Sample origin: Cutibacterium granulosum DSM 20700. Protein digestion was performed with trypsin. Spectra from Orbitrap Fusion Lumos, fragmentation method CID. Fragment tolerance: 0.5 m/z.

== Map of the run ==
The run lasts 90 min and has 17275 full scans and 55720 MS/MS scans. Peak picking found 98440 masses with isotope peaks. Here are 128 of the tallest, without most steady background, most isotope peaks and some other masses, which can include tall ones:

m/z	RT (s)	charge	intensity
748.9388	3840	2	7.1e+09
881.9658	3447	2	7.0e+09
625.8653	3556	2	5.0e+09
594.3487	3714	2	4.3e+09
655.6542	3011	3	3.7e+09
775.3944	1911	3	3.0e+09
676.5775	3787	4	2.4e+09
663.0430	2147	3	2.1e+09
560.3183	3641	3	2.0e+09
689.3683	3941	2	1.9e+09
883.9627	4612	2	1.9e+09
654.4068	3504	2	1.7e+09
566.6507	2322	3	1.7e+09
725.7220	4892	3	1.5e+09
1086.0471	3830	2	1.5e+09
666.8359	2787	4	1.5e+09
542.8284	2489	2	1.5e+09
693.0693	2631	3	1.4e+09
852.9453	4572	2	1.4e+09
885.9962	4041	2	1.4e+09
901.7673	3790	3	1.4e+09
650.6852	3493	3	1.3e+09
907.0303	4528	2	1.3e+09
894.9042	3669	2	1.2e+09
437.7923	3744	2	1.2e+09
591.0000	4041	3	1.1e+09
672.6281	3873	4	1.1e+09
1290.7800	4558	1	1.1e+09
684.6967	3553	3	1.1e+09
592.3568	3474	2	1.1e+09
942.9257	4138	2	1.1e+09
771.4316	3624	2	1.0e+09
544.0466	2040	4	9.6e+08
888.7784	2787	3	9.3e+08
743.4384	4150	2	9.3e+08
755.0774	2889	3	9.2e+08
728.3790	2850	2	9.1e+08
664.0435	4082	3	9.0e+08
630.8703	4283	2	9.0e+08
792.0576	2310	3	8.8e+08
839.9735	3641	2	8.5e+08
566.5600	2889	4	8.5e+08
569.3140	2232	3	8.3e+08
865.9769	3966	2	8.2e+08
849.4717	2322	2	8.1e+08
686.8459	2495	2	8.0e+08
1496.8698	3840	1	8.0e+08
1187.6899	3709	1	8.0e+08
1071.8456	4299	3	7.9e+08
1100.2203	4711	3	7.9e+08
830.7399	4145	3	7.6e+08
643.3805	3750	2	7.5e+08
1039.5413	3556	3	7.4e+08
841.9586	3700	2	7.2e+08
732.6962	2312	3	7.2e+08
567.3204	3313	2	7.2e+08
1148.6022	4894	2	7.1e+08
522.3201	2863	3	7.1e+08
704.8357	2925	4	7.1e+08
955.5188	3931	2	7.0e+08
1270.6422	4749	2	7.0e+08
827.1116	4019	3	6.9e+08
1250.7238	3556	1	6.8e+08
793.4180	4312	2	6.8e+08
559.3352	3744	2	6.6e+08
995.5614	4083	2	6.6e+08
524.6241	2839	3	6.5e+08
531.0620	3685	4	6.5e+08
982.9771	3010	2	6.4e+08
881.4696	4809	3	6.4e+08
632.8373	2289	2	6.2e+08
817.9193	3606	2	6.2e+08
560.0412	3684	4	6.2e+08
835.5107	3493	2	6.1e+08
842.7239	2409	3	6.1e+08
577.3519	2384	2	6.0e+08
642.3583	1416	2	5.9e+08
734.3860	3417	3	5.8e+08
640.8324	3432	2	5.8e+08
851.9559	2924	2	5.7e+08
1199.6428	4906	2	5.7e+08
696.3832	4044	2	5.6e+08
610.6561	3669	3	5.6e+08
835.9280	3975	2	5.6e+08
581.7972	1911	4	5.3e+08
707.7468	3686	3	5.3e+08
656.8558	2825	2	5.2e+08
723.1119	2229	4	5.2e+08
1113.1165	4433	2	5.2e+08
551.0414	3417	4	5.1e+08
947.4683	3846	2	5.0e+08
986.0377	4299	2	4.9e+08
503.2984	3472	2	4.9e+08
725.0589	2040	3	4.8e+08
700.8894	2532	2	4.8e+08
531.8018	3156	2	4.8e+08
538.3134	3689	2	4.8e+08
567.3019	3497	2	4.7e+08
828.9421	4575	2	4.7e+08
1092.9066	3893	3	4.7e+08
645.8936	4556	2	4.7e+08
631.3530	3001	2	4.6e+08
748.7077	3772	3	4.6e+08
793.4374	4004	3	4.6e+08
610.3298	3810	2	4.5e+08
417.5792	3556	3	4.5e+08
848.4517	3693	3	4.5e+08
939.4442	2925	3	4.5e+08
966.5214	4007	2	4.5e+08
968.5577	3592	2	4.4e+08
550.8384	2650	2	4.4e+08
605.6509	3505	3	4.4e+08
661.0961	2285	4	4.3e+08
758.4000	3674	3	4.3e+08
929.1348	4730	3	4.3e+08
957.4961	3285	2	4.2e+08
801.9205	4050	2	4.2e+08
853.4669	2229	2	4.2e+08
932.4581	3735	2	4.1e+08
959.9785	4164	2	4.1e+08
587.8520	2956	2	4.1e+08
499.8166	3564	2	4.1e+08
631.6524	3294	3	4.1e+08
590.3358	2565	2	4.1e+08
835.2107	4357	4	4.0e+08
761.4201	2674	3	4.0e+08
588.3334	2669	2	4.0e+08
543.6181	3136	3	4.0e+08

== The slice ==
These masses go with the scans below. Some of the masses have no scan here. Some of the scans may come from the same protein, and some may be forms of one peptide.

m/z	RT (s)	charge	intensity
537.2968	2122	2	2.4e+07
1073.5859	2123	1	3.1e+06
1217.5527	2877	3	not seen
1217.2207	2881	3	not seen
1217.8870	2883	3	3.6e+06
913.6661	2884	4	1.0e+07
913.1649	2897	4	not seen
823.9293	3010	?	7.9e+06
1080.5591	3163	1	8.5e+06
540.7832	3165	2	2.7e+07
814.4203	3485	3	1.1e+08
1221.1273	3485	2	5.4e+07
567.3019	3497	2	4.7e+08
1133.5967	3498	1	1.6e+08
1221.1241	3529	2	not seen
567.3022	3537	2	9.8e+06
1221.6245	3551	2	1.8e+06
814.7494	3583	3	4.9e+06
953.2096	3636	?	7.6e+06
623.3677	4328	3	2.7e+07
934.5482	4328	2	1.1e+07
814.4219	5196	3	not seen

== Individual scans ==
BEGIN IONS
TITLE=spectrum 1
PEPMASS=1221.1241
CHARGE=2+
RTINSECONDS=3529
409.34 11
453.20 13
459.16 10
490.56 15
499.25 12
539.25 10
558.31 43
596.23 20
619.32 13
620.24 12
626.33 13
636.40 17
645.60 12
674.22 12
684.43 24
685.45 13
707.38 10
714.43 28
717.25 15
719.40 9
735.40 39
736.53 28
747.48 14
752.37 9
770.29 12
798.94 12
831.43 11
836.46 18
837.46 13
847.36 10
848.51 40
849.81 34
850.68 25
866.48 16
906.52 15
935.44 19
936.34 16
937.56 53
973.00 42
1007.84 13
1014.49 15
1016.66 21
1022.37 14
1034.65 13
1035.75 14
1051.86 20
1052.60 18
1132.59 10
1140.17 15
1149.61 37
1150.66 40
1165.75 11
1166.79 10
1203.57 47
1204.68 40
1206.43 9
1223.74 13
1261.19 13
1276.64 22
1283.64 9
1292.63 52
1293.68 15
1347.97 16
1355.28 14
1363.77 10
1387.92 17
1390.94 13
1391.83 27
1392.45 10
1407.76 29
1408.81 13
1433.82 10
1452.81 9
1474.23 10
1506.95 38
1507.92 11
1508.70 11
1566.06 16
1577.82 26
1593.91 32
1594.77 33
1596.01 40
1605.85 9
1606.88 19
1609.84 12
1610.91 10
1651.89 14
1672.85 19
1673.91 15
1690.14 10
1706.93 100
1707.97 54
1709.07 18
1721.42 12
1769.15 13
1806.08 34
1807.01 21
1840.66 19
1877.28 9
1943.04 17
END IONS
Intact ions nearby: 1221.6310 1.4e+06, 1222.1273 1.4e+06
Possible peptides:
#1 NLAEAHVLSVDQLNTYDVVNAR (99%)
From: Large ribosomal subunit protein uL4 (rplD, U1F7X2)
Assigned peaks: 499.25 is b5+; 558.31 is y5+; 619.32 is b6-NH3+; 636.40 is b6+; 707.38 is a7+; 735.40 is b7+; 831.43 is b8-NH3+; 836.46 is y7+; 837.46 is y7+ isotope; 848.51 is b8+; 935.44 is b9+; 937.56 is y8+; 1016.66 is b10-H2O+; 1034.65 is b10+; 1132.59 is b11-NH3+; 1149.61 is b11+; 1292.63 is y11+; 1293.68 is y11+ isotope; 1390.94 is b13+; 1407.76 is y12+; 1408.81 is y12+ isotope; 1506.95 is y13+; 1507.92 is y13+ isotope; 1593.91 is y14+; 1594.77 is y14+ isotope; 1605.85 is b15+; 1706.93 is y15+; 1707.97 is y15+ isotope; 1806.08 is y16+; 1807.01 is y16+ isotope; 1943.04 is y17+

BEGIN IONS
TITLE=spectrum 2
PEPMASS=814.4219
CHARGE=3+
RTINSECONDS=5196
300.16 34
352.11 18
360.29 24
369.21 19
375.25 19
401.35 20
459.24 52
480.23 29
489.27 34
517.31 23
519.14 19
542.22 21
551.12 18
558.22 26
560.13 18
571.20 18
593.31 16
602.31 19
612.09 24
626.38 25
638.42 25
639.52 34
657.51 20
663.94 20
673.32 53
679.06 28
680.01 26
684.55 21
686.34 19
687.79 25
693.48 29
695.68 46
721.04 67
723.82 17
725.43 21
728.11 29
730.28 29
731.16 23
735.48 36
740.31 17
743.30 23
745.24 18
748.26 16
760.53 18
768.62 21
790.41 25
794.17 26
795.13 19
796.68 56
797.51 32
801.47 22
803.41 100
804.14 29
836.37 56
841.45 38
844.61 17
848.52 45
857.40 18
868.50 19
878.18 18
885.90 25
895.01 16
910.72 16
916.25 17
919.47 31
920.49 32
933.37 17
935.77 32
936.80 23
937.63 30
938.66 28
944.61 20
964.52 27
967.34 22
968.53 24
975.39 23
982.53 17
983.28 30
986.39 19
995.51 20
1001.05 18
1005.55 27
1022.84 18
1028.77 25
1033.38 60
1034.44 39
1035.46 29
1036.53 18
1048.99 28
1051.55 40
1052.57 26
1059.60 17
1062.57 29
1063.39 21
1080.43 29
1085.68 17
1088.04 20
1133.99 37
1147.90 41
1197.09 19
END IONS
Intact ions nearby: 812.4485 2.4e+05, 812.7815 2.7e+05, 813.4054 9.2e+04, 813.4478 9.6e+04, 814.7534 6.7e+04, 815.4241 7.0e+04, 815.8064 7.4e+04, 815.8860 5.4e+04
Same neutral mass as scan 1, at another charge, but 28 min later. The peaks in common include scan 1's b7+, b8+, y5+, y7+ and y8+.
Possible peptides:
#1 NLAEAHVLSVDQLNTYDVVNAR (99%)
From: Large ribosomal subunit protein uL4 (rplD, U1F7X2)
Assigned peaks: 360.29 is y3+; 459.24 is y4+; 558.22 is y5+; 639.52 is b12++; 673.32 is y6+; 735.48 is b7+; 803.41 is b15++; 836.37 is y7+; 848.52 is b8+; 937.63 is y8+; 1051.55 is y9+; 1052.57 is y9+ isotope; 1133.99 is b21++

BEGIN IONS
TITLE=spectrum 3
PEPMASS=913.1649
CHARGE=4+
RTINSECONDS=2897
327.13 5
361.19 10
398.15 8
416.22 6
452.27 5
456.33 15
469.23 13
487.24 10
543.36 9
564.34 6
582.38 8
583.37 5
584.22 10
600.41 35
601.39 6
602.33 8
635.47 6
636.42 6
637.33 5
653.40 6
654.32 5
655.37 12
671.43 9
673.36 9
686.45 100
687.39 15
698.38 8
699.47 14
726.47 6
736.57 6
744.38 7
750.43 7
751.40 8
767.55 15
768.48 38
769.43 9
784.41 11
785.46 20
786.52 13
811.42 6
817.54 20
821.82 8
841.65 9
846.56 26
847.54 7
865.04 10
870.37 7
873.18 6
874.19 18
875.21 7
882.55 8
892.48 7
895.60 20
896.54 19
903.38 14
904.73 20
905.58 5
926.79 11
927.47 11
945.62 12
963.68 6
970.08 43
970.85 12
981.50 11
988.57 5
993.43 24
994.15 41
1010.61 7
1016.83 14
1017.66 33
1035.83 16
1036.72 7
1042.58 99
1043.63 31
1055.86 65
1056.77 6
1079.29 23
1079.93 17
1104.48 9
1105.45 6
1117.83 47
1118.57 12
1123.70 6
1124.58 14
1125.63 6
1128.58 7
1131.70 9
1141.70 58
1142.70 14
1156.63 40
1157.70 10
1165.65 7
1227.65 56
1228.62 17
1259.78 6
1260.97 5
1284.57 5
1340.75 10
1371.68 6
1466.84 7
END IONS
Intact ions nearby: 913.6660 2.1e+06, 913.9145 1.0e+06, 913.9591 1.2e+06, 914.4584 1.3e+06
Possible peptides:
#1 ASAADADAAEADAAELHPYGADSYRGDNPPAGYEIK (90%)
From: Large ribosomal subunit protein uL4 (rplD, U1F7X2)
Assigned peaks: 398.15 is b5-H2O+; 416.22 is b5+; 469.23 is b6-H2O+; 487.24 is b6+; 584.22 is b7-H2O+; 602.33 is b7+; 655.37 is b8-H2O+; 673.36 is b8+; 744.38 is b9+; 841.65 is y15++; 873.18 is b10+; 988.57 is y9+; 993.43 is y28+++; 1035.83 is y19++; 1042.58 is b22++; 1104.48 is y20++

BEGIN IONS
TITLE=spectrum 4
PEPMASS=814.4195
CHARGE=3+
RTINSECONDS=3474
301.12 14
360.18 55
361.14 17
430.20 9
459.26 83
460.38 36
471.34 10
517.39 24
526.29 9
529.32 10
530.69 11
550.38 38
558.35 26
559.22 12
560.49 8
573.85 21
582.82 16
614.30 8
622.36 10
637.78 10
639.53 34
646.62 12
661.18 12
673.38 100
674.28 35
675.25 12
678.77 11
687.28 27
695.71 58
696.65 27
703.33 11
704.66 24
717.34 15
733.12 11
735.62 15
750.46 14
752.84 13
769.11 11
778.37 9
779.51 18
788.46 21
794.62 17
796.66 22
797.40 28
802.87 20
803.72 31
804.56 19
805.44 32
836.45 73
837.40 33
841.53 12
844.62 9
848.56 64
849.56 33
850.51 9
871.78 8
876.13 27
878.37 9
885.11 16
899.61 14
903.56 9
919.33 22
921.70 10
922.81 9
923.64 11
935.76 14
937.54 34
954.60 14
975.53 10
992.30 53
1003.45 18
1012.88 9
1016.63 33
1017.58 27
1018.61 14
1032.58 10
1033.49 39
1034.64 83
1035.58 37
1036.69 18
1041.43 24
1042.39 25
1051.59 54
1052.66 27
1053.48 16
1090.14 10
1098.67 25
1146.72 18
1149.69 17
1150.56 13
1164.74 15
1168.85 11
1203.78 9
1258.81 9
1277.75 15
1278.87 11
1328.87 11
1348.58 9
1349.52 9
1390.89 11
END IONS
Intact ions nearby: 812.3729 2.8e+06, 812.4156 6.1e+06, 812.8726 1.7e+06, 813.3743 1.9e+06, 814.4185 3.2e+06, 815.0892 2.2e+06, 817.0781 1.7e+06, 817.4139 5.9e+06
The same neutral mass as scan 1, in a different charge state. The peaks in common include scan 1's b8+, b10+, b11+, y5+, y7+ and y8+.
Possible peptides:
#1 NLAEAHVLSVDQLNTYDVVNAR (99%)
From: Large ribosomal subunit protein uL4 (rplD, U1F7X2)
Assigned peaks: 360.18 is y3+; 361.14 is y3+ isotope; 459.26 is y4+; 460.38 is y4+ isotope; 471.34 is a5+; 558.35 is y5+; 559.22 is y5+ isotope; 639.53 is b12++; 673.38 is y6+; 674.28 is y6+ isotope; 704.66 is y12++; 752.84 is b14++; 794.62 is b15-H2O++; 797.40 is y14++; 803.72 is b15++; 836.45 is y7+; 837.40 is y7+ isotope; 848.56 is b8+; 849.56 is b8+ isotope; 885.11 is b16++; 903.56 is y16++; 937.54 is y8+; 992.30 is b18++; 1016.63 is b10-H2O+; 1034.64 is b10+; 1035.58 is b10+ isotope; 1051.59 is y9+; 1052.66 is y9+ isotope; 1098.67 is b20++ or y20-H2O++; 1149.69 is b11+; 1150.56 is b11+ isotope; 1164.74 is y10+; 1277.75 is b12+; 1278.87 is b12+ isotope

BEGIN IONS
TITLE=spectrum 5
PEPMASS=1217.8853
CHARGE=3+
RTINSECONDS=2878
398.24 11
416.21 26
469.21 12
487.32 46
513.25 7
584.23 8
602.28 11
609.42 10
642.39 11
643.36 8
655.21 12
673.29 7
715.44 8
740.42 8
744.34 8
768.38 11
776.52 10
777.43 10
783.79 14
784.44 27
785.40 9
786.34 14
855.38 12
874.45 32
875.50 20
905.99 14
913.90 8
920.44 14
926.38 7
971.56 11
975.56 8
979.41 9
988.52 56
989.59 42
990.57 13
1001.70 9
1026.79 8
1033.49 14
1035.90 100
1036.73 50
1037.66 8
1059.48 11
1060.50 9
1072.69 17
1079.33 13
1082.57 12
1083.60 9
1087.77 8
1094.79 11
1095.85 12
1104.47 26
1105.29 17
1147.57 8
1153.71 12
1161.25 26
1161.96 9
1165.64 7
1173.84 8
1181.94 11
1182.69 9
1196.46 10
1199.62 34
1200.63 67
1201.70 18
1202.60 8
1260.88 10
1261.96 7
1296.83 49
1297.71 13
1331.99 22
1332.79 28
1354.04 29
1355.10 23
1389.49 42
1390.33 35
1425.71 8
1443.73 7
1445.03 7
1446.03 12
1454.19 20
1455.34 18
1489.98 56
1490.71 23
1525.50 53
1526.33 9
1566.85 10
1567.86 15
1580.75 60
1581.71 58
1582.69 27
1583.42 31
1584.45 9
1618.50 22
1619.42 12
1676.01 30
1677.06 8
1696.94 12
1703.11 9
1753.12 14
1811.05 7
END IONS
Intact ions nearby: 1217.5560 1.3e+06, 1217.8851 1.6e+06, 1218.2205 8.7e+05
Possible peptides:
#1 ASAADADAAEADAAELHPYGADSYRGDN[Deamidated]PPAGYEIK at M+1 (90%)
From: Large ribosomal subunit protein uL4 (rplD, U1F7X2)
Assigned peaks: 398.24 is b5-H2O+; 416.21 is b5+; 469.21 is b6-H2O+; 487.32 is b6+; 584.23 is b7-H2O+; 602.28 is b7+; 609.42 is y5+; 655.21 is b8-H2O+; 673.29 is b8+; 744.34 is b9+; 784.44 is y14++; 855.38 is b10-H2O+; 874.45 is y8+; 875.50 is y8+ isotope; 905.99 is y17++; 926.38 is b11-H2O+; 971.56 is y9-H2O+; 1033.49 is b22-H2O++; 1035.90 is y19++; 1059.48 is b12+; 1079.33 is y31+++; 1104.47 is y10+; 1105.29 is y10+ isotope; 1161.25 is y21++; 1296.83 is y24++; 1331.99 is b27++; 1354.04 is y25++; 1389.49 is b28++ or y26++; 1425.71 is b16-H2O+; 1443.73 is b16+; 1445.03 is y27-H2O++; 1454.19 is y27++; 1489.98 is y28++; 1525.50 is y29++; 1567.86 is y14+; 1580.75 is b17+; 1581.71 is b17+ isotope; 1618.50 is y31++; 1676.01 is y32++; 1753.12 is b35++; 1811.05 is y17+

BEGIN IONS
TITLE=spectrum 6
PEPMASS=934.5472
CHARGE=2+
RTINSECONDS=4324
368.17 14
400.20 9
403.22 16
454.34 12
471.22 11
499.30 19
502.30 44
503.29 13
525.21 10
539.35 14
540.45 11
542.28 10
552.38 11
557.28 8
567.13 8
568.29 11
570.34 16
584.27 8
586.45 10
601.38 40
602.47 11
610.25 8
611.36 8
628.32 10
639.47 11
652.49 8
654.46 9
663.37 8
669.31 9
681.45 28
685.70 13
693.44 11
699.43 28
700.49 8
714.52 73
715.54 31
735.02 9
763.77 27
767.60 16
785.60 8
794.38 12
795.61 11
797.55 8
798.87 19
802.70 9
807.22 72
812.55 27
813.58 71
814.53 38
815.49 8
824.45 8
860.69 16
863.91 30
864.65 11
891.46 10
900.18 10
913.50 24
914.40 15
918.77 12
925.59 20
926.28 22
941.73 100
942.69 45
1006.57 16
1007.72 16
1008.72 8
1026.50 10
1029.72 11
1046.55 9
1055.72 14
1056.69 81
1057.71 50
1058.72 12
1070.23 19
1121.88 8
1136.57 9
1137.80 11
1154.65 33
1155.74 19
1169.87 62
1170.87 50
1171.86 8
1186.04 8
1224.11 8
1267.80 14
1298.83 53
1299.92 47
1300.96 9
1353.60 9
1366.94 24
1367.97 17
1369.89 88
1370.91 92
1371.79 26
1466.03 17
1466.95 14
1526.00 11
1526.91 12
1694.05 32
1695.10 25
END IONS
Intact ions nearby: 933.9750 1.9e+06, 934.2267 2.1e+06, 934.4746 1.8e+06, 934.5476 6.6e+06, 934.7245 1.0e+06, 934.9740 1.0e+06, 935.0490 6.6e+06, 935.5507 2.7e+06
Possible peptides:
#1 AALSGVAELDKVLVVLDR (99%)
From: Large ribosomal subunit protein uL4 (rplD, U1F7X2)
Assigned peaks: 400.20 is b5+; 403.22 is y3+; 499.30 is b6+; 502.30 is y4+; 503.29 is y4+ isotope; 552.38 is b7-H2O+; 570.34 is b7+; 601.38 is y5+; 602.47 is y5+ isotope; 681.45 is b8-H2O+; 685.70 is y12++; 699.43 is b8+; 700.49 is b8+ isotope; 714.52 is y6+; 715.54 is y6+ isotope; 735.02 is y13++; 763.77 is y14++; 807.22 is y15++; 812.55 is b9+; 813.58 is y7+; 814.53 is y7+ isotope; 863.91 is y16++; 925.59 is precursor-H2O++; 941.73 is y8+; 942.69 is y8+ isotope; 1055.72 is b11+; 1056.69 is y9+; 1057.71 is y9+ isotope; 1154.65 is b12+; 1155.74 is b12+ isotope; 1169.87 is y10+; 1170.87 is y10+ isotope; 1267.80 is b13+; 1298.83 is y11+; 1299.92 is y11+ isotope; 1366.94 is b14+; 1367.97 is b14+ isotope; 1369.89 is y12+; 1370.91 is y12+ isotope; 1466.03 is b15+; 1466.95 is b15+ isotope; 1526.00 is y14+; 1526.91 is y14+ isotope; 1694.05 is b17+; 1695.10 is b17+ isotope

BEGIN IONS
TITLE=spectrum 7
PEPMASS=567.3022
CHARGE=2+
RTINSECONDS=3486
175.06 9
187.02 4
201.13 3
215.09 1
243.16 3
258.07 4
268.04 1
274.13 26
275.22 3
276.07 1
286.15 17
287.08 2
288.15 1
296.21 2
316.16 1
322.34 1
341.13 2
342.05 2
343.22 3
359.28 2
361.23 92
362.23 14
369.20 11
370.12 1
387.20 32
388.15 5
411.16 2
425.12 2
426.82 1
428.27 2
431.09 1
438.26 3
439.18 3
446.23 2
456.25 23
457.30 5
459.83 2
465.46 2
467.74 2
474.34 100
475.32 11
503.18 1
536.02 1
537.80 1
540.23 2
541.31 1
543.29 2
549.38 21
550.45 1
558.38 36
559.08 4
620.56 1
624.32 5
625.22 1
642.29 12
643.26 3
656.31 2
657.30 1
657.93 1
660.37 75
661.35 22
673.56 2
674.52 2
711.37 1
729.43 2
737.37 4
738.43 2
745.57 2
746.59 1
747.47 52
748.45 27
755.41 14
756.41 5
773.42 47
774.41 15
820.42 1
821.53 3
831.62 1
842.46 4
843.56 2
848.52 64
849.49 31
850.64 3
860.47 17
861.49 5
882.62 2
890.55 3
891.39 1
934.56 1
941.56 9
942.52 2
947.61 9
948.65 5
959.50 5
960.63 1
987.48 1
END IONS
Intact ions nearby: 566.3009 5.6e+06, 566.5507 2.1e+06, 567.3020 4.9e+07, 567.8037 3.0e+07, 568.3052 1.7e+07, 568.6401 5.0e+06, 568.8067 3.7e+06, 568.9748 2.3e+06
Possible peptides:
#1 ADVTSWLSVR (99%)
From: Large ribosomal subunit protein uL4 (rplD, U1F7X2)
Assigned peaks: 175.06 is y1+; 187.02 is b2+; 274.13 is y2+; 286.15 is b3+; 343.22 is y3-H2O+; 359.28 is a4+; 361.23 is y3+; 362.23 is y3+ isotope; 369.20 is b4-H2O+; 370.12 is b4-H2O+ isotope; 387.20 is b4+; 388.15 is b4+ isotope; 456.25 is b5-H2O+; 474.34 is y4+; 475.32 is y4+ isotope; 558.38 is precursor-H2O++; 642.29 is b6-H2O+; 643.26 is b6-H2O+ isotope; 660.37 is y5+; 661.35 is y5+ isotope; 747.47 is y6+; 748.45 is y6+ isotope; 755.41 is b7-H2O+; 756.41 is b7-H2O+ isotope; 773.42 is b7+; 774.41 is b7+ isotope; 842.46 is b8-H2O+; 843.56 is b8-H2O+ isotope; 848.52 is y7+; 849.49 is y7+ isotope; 860.47 is b8+; 861.49 is b8+ isotope; 941.56 is b9-H2O+; 942.52 is b9-H2O+ isotope; 947.61 is y8+; 948.65 is y8+ isotope; 959.50 is b9+; 960.63 is b9+ isotope

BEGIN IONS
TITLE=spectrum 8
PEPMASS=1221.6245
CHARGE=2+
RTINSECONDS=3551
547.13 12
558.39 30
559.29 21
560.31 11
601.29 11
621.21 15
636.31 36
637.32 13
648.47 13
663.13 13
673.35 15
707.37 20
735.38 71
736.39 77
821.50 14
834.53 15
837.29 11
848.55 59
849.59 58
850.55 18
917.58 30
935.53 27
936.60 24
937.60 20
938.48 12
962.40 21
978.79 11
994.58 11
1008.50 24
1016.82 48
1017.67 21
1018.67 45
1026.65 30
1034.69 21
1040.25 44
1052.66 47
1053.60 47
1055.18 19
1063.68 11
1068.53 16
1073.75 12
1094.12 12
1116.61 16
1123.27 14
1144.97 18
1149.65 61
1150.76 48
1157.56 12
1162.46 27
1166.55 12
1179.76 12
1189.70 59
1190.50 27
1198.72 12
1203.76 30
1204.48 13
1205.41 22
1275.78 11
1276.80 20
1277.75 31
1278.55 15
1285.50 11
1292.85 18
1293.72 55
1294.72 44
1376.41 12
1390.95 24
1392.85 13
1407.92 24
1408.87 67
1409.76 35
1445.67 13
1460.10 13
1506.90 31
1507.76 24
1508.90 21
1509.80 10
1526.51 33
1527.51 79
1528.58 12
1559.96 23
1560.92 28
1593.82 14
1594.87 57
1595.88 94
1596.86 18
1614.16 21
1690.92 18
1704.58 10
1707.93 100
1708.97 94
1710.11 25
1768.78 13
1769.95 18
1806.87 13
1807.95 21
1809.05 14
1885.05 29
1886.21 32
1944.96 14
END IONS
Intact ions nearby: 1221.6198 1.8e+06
Against scan 2, this peptide measures about 0.99 Da heavier. Shared peaks include scan 2's b7+, b8+, y5+ and y6+.
Possible peptides:
#1 NLAEAHVLSVDQLN[Deamidated]TYDVVNAR (50%)
#2 NLAEAHVLSVDQLNTYDVVN[Deamidated]AR (25%)
The peaks do not settle the modification site.
From: Large ribosomal subunit protein uL4 (rplD, U1F7X2), if the peptide is right
Assigned peaks under the best match: 558.39 is y5+; 636.31 is b6+; 637.32 is b6+ isotope; 673.35 is y6+; 707.37 is a7+; 735.38 is b7+; 848.55 is b8+; 917.58 is b9-H2O+; 935.53 is b9+; 1034.69 is b10+; 1052.66 is y9+; 1149.65 is b11+; 1150.76 is b11+ isotope; 1277.75 is b12+; 1278.55 is b12+ isotope; 1293.72 is y11+; 1294.72 is y11+ isotope; 1390.95 is b13+; 1408.87 is y12+; 1409.76 is y12+ isotope; 1594.87 is y14+; 1690.92 is y15-NH3+; 1707.93 is y15+; 1708.97 is y15+ isotope; 1769.95 is b16+; 1806.87 is y16+; 1885.05 is b17+; 1886.21 is b17+ isotope

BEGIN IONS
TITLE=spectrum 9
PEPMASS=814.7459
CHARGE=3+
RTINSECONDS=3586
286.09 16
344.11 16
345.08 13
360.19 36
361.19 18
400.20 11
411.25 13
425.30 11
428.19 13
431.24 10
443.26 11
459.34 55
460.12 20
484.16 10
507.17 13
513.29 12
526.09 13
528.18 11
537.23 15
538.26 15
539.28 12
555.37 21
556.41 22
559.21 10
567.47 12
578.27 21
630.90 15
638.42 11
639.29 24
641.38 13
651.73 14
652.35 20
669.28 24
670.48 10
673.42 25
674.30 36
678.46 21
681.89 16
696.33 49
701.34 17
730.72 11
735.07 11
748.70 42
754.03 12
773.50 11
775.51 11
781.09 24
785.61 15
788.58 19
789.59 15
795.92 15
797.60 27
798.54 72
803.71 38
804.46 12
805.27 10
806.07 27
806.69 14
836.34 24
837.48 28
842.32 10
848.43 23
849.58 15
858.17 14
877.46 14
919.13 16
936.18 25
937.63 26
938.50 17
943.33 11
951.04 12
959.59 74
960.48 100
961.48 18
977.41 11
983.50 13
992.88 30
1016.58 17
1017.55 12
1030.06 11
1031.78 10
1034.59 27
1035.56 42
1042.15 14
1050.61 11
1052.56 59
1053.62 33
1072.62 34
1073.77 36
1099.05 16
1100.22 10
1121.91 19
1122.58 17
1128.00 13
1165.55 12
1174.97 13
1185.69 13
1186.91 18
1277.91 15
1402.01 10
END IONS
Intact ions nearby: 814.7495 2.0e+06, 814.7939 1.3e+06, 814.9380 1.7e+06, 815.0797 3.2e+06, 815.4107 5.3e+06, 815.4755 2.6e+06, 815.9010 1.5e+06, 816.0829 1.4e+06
Possible peptides:
#1 NLAEAHVLSVDQLN[Deamidated]TYDVVNAR (45%)
#2 NLAEAHVLSVDQLNTYDVVN[Deamidated]AR (35%)
The peaks do not settle the modification site.
From: Large ribosomal subunit protein uL4 (rplD, U1F7X2)
Assigned peaks under the best match: 360.19 is y3+; 411.25 is b4-NH3+; 428.19 is b4+; 459.34 is y4+; 673.42 is y6+; 696.33 is b13++; 803.71 is b15++; 836.34 is y7+; 848.43 is b8+; 849.58 is b8+ isotope; 937.63 is y8+; 938.50 is y8+ isotope; 1016.58 is b10-H2O+; 1034.59 is b10+; 1035.56 is y9-NH3+; 1042.15 is b19++; 1052.56 is y9+; 1053.62 is y9+ isotope; 1072.62 is y19++; 1165.55 is y10+

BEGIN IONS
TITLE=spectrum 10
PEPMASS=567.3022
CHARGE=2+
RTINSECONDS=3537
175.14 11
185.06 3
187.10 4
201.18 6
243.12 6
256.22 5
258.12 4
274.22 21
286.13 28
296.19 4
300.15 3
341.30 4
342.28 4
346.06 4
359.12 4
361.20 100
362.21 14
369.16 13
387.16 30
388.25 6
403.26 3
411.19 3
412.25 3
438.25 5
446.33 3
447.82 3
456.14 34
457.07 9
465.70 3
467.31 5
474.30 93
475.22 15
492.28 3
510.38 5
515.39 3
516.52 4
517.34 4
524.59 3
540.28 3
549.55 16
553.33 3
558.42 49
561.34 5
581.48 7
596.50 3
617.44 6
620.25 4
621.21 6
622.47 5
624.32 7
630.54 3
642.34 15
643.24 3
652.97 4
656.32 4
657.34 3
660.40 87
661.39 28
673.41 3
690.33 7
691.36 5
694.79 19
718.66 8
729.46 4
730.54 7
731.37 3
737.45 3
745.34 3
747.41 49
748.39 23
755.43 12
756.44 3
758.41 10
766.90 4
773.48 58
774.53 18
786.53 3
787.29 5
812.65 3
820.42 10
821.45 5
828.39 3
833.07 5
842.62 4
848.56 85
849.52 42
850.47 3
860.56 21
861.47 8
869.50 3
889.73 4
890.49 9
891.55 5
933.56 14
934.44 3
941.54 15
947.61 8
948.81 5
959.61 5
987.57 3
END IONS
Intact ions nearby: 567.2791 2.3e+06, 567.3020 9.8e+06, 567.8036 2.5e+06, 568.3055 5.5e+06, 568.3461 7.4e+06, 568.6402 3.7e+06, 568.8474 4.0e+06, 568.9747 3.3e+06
Same precursor as scan 7. The peaks in common include that scan's y1+, y2+, y3+, y4+, y5+, y6+, y7+ and y8+.
Possible peptides:
#1 ADVTSWLSVR (99%)
From: Large ribosomal subunit protein uL4 (rplD, U1F7X2)
Assigned peaks: 175.14 is y1+; 187.10 is b2+; 256.22 is y2-H2O+; 258.12 is a3+; 274.22 is y2+; 286.13 is b3+; 361.20 is y3+; 362.21 is y3+ isotope; 369.16 is b4-H2O+; 387.16 is b4+; 388.25 is b4+ isotope; 456.14 is b5-H2O+; 457.07 is b5-H2O+ isotope; 474.30 is y4+; 475.22 is y4+ isotope; 558.42 is precursor-H2O++; 642.34 is b6-H2O+; 643.24 is b6-H2O+ isotope; 660.40 is y5+; 661.39 is y5+ isotope; 729.46 is y6-H2O+; 747.41 is y6+; 748.39 is y6+ isotope; 755.43 is b7-H2O+; 756.44 is b7-H2O+ isotope; 773.48 is b7+; 774.53 is b7+ isotope; 848.56 is y7+; 849.52 is y7+ isotope; 860.56 is b8+; 861.47 is b8+ isotope; 941.54 is b9-H2O+; 947.61 is y8+; 948.81 is y8+ isotope

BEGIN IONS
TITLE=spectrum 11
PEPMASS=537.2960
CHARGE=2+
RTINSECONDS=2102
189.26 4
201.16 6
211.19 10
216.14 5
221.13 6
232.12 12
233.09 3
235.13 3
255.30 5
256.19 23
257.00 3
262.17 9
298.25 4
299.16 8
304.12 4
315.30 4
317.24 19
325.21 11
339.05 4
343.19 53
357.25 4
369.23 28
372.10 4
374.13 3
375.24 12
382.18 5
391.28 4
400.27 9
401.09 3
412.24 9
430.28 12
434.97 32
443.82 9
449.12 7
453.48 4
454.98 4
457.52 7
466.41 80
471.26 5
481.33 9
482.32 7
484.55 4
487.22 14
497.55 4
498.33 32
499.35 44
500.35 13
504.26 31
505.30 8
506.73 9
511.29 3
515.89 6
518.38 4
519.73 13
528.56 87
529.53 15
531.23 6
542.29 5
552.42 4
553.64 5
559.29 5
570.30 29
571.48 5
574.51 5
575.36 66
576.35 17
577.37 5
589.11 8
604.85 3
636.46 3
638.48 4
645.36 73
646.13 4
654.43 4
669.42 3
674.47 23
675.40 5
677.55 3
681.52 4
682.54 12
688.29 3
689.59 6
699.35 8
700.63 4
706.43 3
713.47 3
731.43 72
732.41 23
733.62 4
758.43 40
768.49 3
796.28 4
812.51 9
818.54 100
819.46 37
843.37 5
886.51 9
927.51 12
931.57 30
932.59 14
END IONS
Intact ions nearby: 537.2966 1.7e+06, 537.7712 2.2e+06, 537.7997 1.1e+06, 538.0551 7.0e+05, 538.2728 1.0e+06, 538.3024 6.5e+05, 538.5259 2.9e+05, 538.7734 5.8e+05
Compared with scan 6, the neutral mass is about 794.50 Da lighter. The peaks in common include that scan's b5+, b6+, b7+, b8+ and b9+. Moved by the same mass: scan 6's y9+ to 262.17 (y2+ here), y10+ to 375.24 (y3+ here), y11+ to 504.26 (y4+ here), y12+ to 575.36 (y5+ here), y14+ to 731.43 (y7+ here).
Possible peptides:
#1 AALSGVAELDK (99%)
From: Large ribosomal subunit protein uL4 (rplD, U1F7X2)
Assigned peaks: 256.19 is b3+; 262.17 is y2+; 315.30 is a4+; 325.21 is b4-H2O+; 343.19 is b4+; 375.24 is y3+; 382.18 is b5-H2O+; 400.27 is b5+; 401.09 is b5+ isotope; 466.41 is y9++; 481.33 is b6-H2O+; 487.22 is y4-NH3+; 499.35 is b6+; 500.35 is b6+ isotope; 504.26 is y4+; 505.30 is y4+ isotope; 528.56 is precursor-H2O++; 552.42 is b7-H2O+; 570.30 is b7+; 571.48 is b7+ isotope; 575.36 is y5+; 576.35 is y5+ isotope; 674.47 is y6+; 675.40 is y6+ isotope; 699.35 is b8+; 713.47 is y7-H2O+; 731.43 is y7+; 732.41 is y7+ isotope; 812.51 is b9+; 818.54 is y8+; 819.46 is y8+ isotope; 927.51 is b10+; 931.57 is y9+; 932.59 is y9+ isotope

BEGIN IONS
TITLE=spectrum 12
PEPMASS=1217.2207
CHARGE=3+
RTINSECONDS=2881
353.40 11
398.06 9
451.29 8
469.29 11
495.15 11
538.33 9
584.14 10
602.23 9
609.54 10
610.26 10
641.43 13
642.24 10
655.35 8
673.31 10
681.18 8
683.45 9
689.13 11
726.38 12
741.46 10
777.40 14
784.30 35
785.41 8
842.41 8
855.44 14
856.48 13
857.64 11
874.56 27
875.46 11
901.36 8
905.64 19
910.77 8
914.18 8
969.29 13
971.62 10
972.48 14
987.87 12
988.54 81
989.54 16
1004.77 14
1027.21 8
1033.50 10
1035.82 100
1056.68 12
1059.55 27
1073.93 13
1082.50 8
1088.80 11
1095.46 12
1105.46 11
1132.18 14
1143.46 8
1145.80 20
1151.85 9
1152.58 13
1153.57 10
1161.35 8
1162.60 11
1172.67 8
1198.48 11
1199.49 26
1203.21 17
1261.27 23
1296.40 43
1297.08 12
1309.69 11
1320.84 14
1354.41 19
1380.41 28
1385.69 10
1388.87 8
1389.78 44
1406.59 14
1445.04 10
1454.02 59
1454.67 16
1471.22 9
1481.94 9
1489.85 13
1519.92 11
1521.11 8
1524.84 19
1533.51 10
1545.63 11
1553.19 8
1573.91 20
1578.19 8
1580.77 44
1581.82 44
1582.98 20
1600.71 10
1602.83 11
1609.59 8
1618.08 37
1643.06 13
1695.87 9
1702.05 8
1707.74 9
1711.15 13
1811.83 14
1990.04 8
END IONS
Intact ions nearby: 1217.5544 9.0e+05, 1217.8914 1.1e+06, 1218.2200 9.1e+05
The same neutral mass as scan 3, in a different charge state and at about the same time. Recurring here: scan 3's b7+, b8+, y9+ and y19++.
Possible peptides:
#1 ASAADADAAEADAAELHPYGADSYRGDNPPAGYEIK (90%)
From: Large ribosomal subunit protein uL4 (rplD, U1F7X2)
Assigned peaks: 469.29 is b6-H2O+; 602.23 is b7+; 609.54 is y5+; 655.35 is b8-H2O+; 673.31 is b8+; 726.38 is b9-H2O+; 777.40 is y7+; 784.30 is y14++; 855.44 is b10-H2O+; 874.56 is y8+; 875.46 is y8+ isotope; 905.64 is y17++; 988.54 is y9+; 989.54 is y9+ isotope; 1033.50 is b22-H2O++ or b32+++; 1035.82 is y19++; 1059.55 is b12+; 1296.40 is y24++; 1388.87 is b28++; 1454.02 is y27++; 1524.84 is y29++; 1580.77 is b17+; 1581.82 is b17+ isotope; 1618.08 is y31++; 1695.87 is b34++; 1711.15 is y33++

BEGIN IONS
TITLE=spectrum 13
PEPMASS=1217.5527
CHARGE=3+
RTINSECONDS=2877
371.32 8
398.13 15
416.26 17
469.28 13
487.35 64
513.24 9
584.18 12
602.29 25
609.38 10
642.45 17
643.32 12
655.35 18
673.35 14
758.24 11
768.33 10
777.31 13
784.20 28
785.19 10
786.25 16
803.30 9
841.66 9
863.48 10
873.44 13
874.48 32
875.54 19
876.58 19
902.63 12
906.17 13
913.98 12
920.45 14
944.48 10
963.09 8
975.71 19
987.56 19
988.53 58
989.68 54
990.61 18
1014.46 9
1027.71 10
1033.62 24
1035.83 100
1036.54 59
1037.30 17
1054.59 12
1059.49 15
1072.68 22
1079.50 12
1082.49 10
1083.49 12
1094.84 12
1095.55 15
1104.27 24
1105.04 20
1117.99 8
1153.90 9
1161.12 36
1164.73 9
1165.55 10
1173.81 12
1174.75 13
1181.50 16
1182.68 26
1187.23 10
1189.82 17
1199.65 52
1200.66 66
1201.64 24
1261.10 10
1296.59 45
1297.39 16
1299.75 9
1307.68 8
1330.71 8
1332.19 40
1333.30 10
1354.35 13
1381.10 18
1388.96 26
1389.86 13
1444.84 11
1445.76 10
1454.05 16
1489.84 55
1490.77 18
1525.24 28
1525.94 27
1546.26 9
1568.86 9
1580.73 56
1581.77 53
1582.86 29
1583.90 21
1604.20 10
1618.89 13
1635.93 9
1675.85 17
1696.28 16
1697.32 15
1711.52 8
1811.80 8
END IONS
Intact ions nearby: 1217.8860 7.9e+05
Possible peptides: unassigned

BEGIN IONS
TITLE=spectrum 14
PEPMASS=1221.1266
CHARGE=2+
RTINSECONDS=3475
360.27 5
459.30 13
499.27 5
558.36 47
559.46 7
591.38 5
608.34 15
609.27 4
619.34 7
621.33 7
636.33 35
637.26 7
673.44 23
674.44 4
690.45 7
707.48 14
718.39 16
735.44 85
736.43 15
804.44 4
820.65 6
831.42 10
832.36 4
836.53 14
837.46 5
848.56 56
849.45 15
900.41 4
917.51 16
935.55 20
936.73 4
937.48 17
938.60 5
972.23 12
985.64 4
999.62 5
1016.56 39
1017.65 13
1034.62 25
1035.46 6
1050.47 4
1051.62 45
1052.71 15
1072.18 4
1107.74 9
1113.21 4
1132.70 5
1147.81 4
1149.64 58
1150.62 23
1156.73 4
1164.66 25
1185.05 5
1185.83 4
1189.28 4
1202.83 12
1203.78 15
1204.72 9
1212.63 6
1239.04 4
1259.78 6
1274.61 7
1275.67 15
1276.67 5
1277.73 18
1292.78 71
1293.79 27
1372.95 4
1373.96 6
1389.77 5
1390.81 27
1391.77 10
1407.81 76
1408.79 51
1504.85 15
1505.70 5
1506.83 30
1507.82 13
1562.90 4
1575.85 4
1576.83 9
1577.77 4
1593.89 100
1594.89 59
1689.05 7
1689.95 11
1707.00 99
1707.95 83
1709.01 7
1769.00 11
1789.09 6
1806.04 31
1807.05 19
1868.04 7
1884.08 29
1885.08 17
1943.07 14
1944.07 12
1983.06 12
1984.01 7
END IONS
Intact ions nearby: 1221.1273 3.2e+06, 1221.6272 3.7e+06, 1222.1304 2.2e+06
Same neutral mass as scan 4, in a different charge state and at about the same time. Recurring here: scan 4's y3+, y4+, y5+, y6+, y7+, y8+, y9+ and y10+.
Possible peptides:
#1 NLAEAHVLSVDQLNTYDVVNAR (99%)
From: Large ribosomal subunit protein uL4 (rplD, U1F7X2)
Assigned peaks: 360.27 is y3+; 459.30 is y4+; 499.27 is b5+; 558.36 is y5+; 559.46 is y5+ isotope; 608.34 is a6+; 619.34 is b6-NH3+; 636.33 is b6+; 637.26 is b6+ isotope; 673.44 is y6+; 674.44 is y6+ isotope; 707.48 is a7+; 718.39 is b7-NH3+; 735.44 is b7+; 736.43 is b7+ isotope; 820.65 is a8+; 831.42 is b8-NH3+; 832.36 is b8-NH3+ isotope; 836.53 is y7+; 837.46 is y7+ isotope; 848.56 is b8+; 849.45 is b8+ isotope; 917.51 is b9-H2O+; 935.55 is b9+; 936.73 is b9+ isotope; 937.48 is y8+; 938.60 is y8+ isotope; 972.23 is y17++; 1016.56 is b10-H2O+; 1034.62 is b10+; 1035.46 is b10+ isotope; 1051.62 is y9+; 1052.71 is y9+ isotope; 1072.18 is y19++; 1107.74 is y20++; 1132.70 is b11-NH3+; 1149.64 is b11+; 1150.62 is b11+ isotope; 1164.66 is y10+; 1259.78 is b12-H2O+; 1275.67 is y11-NH3+; 1276.67 is y11-NH3+ isotope; 1277.73 is b12+; 1292.78 is y11+; 1293.79 is y11+ isotope; 1389.77 is y12-H2O+; 1390.81 is b13+; 1391.77 is b13+ isotope; 1407.81 is y12+; 1408.79 is y12+ isotope; 1504.85 is b14+; 1505.70 is b14+ isotope; 1506.83 is y13+; 1507.82 is y13+ isotope; 1575.85 is y14-H2O+; 1576.83 is y14-NH3+; 1577.77 is y14-NH3+ isotope; 1593.89 is y14+; 1594.89 is y14+ isotope; 1689.05 is y15-H2O+; 1689.95 is y15-NH3+; 1707.00 is y15+; 1707.95 is y15+ isotope; 1769.00 is b16+; 1806.04 is y16+; 1807.05 is y16+ isotope; 1884.08 is b17+; 1885.08 is b17+ isotope; 1943.07 is y17+; 1944.07 is y17+ isotope; 1983.06 is b18+; 1984.01 is b18+ isotope

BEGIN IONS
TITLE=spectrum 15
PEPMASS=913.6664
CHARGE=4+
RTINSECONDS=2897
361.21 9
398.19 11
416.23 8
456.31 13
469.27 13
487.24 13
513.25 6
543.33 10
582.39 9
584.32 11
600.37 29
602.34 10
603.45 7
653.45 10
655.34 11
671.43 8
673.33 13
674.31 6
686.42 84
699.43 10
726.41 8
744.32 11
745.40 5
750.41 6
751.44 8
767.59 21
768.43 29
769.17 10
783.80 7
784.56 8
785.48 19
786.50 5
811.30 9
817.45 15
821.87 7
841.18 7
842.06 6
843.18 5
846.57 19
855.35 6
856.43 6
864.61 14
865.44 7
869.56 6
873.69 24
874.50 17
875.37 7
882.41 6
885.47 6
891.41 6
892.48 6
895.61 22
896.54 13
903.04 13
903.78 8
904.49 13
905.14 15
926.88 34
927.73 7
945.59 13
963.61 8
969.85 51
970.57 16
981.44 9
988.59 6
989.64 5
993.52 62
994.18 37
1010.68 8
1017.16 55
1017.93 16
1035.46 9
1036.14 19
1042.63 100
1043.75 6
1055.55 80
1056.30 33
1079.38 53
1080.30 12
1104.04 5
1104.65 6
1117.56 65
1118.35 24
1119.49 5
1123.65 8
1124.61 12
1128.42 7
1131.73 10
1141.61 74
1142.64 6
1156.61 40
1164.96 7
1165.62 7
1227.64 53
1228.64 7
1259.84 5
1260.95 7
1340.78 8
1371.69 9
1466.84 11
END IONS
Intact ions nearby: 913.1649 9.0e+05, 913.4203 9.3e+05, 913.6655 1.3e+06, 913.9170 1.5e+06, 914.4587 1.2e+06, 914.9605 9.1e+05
Possible peptides:
#1 ASAADADAAEADAAELHPYGADSYRGDNPPAGYEIK at M+2 (99%)
From: Large ribosomal subunit protein uL4 (rplD, U1F7X2)
Assigned peaks: 398.19 is b5-H2O+; 416.23 is b5+; 469.27 is b6-H2O+; 487.24 is b6+; 584.32 is b7-H2O+; 602.34 is b7+; 655.34 is b8-H2O+; 673.33 is b8+; 674.31 is b8+ isotope; 744.32 is b9+; 745.40 is b9+ isotope; 855.35 is b10-H2O+; 864.61 is y24+++; 903.04 is y25+++; 926.88 is y26+++; 969.85 is y27+++; 970.57 is y9-H2O+; 988.59 is y9+; 993.52 is y28+++; 1017.16 is y29+++; 1035.46 is y19++; 1042.63 is b22++; 1055.55 is y30+++; 1104.04 is y20++; 1117.56 is y32+++

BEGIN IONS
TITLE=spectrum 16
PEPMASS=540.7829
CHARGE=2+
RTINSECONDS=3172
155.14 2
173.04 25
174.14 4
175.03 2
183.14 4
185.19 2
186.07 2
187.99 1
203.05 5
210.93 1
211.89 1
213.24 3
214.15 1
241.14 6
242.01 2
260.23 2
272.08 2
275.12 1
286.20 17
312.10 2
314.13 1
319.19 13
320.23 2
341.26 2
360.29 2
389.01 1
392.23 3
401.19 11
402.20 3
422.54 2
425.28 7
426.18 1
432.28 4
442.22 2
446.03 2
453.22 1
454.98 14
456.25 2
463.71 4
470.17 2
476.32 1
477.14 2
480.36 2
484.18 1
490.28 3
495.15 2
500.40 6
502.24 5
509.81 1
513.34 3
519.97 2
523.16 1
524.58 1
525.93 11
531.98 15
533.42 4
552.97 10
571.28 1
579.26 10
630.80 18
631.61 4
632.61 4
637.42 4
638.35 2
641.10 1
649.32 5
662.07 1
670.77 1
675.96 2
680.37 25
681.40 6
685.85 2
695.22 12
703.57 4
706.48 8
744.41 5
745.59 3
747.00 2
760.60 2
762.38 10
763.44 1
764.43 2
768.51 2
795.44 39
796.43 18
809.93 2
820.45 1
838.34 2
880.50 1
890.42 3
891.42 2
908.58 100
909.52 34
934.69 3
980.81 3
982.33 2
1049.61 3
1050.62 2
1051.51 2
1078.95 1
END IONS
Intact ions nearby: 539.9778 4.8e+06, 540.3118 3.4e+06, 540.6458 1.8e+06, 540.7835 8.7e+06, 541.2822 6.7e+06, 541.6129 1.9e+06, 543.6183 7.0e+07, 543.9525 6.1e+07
Possible peptides:
#1 TALDTFLGDK (99%)
From: Large ribosomal subunit protein uL4 (rplD, U1F7X2)
Assigned peaks: 173.04 is b2+; 286.20 is b3+; 319.19 is y3+; 401.19 is b4+; 402.20 is b4+ isotope; 432.28 is y4+; 454.98 is y8++; 490.28 is y9++; 502.24 is b5+; 531.98 is precursor-H2O++; 579.26 is y5+; 649.32 is b6+; 680.37 is y6+; 681.40 is y6+ isotope; 744.41 is b7-H2O+; 745.59 is b7-H2O+ isotope; 762.38 is b7+; 763.44 is b7+ isotope; 795.44 is y7+; 796.43 is y7+ isotope; 890.42 is y8-H2O+; 908.58 is y8+; 909.52 is y8+ isotope

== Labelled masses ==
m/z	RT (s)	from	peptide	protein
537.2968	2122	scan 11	AALSGVAELDK	rplD
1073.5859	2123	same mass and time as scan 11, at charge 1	AALSGVAELDK	rplD
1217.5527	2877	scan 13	unassigned	-
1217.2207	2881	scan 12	ASAADADAAEADAAELHPYGADSYRGDNPPAGYEIK	rplD
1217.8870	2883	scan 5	ASAADADAAEADAAELHPYGADSYRGDN[Deamidated]PPAGYEIK at M+1	rplD
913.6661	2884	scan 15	ASAADADAAEADAAELHPYGADSYRGDNPPAGYEIK at M+2	rplD
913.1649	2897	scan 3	ASAADADAAEADAAELHPYGADSYRGDNPPAGYEIK	rplD
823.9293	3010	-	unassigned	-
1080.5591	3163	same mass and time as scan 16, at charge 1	TALDTFLGDK	rplD
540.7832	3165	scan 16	TALDTFLGDK	rplD
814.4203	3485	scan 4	NLAEAHVLSVDQLNTYDVVNAR	rplD
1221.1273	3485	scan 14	NLAEAHVLSVDQLNTYDVVNAR	rplD
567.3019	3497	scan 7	ADVTSWLSVR	rplD
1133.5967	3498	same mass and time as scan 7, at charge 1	ADVTSWLSVR	rplD
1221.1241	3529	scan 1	NLAEAHVLSVDQLNTYDVVNAR	rplD
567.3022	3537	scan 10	ADVTSWLSVR	rplD
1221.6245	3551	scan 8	NLAEAHVLSVDQLN[Deamidated]TYDVVNAR (uncertain)	rplD, if the peptide is right
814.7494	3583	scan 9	NLAEAHVLSVDQLN[Deamidated]TYDVVNAR (site uncertain)	rplD
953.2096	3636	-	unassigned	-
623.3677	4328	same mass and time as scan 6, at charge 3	AALSGVAELDKVLVVLDR	rplD
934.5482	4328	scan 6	AALSGVAELDKVLVVLDR	rplD
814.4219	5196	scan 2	NLAEAHVLSVDQLNTYDVVNAR	rplD

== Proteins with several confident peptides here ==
- Scans 1, 2, 3, 4, 5, 6, 7, 9, 10, 11, 12, 14, 15 and 16: 6 peptides of Large ribosomal subunit protein uL4 (rplD, U1F7X2). These scans cover residues 145-194 and 201-246 of its 292 residues. Scan 8 may belong here too.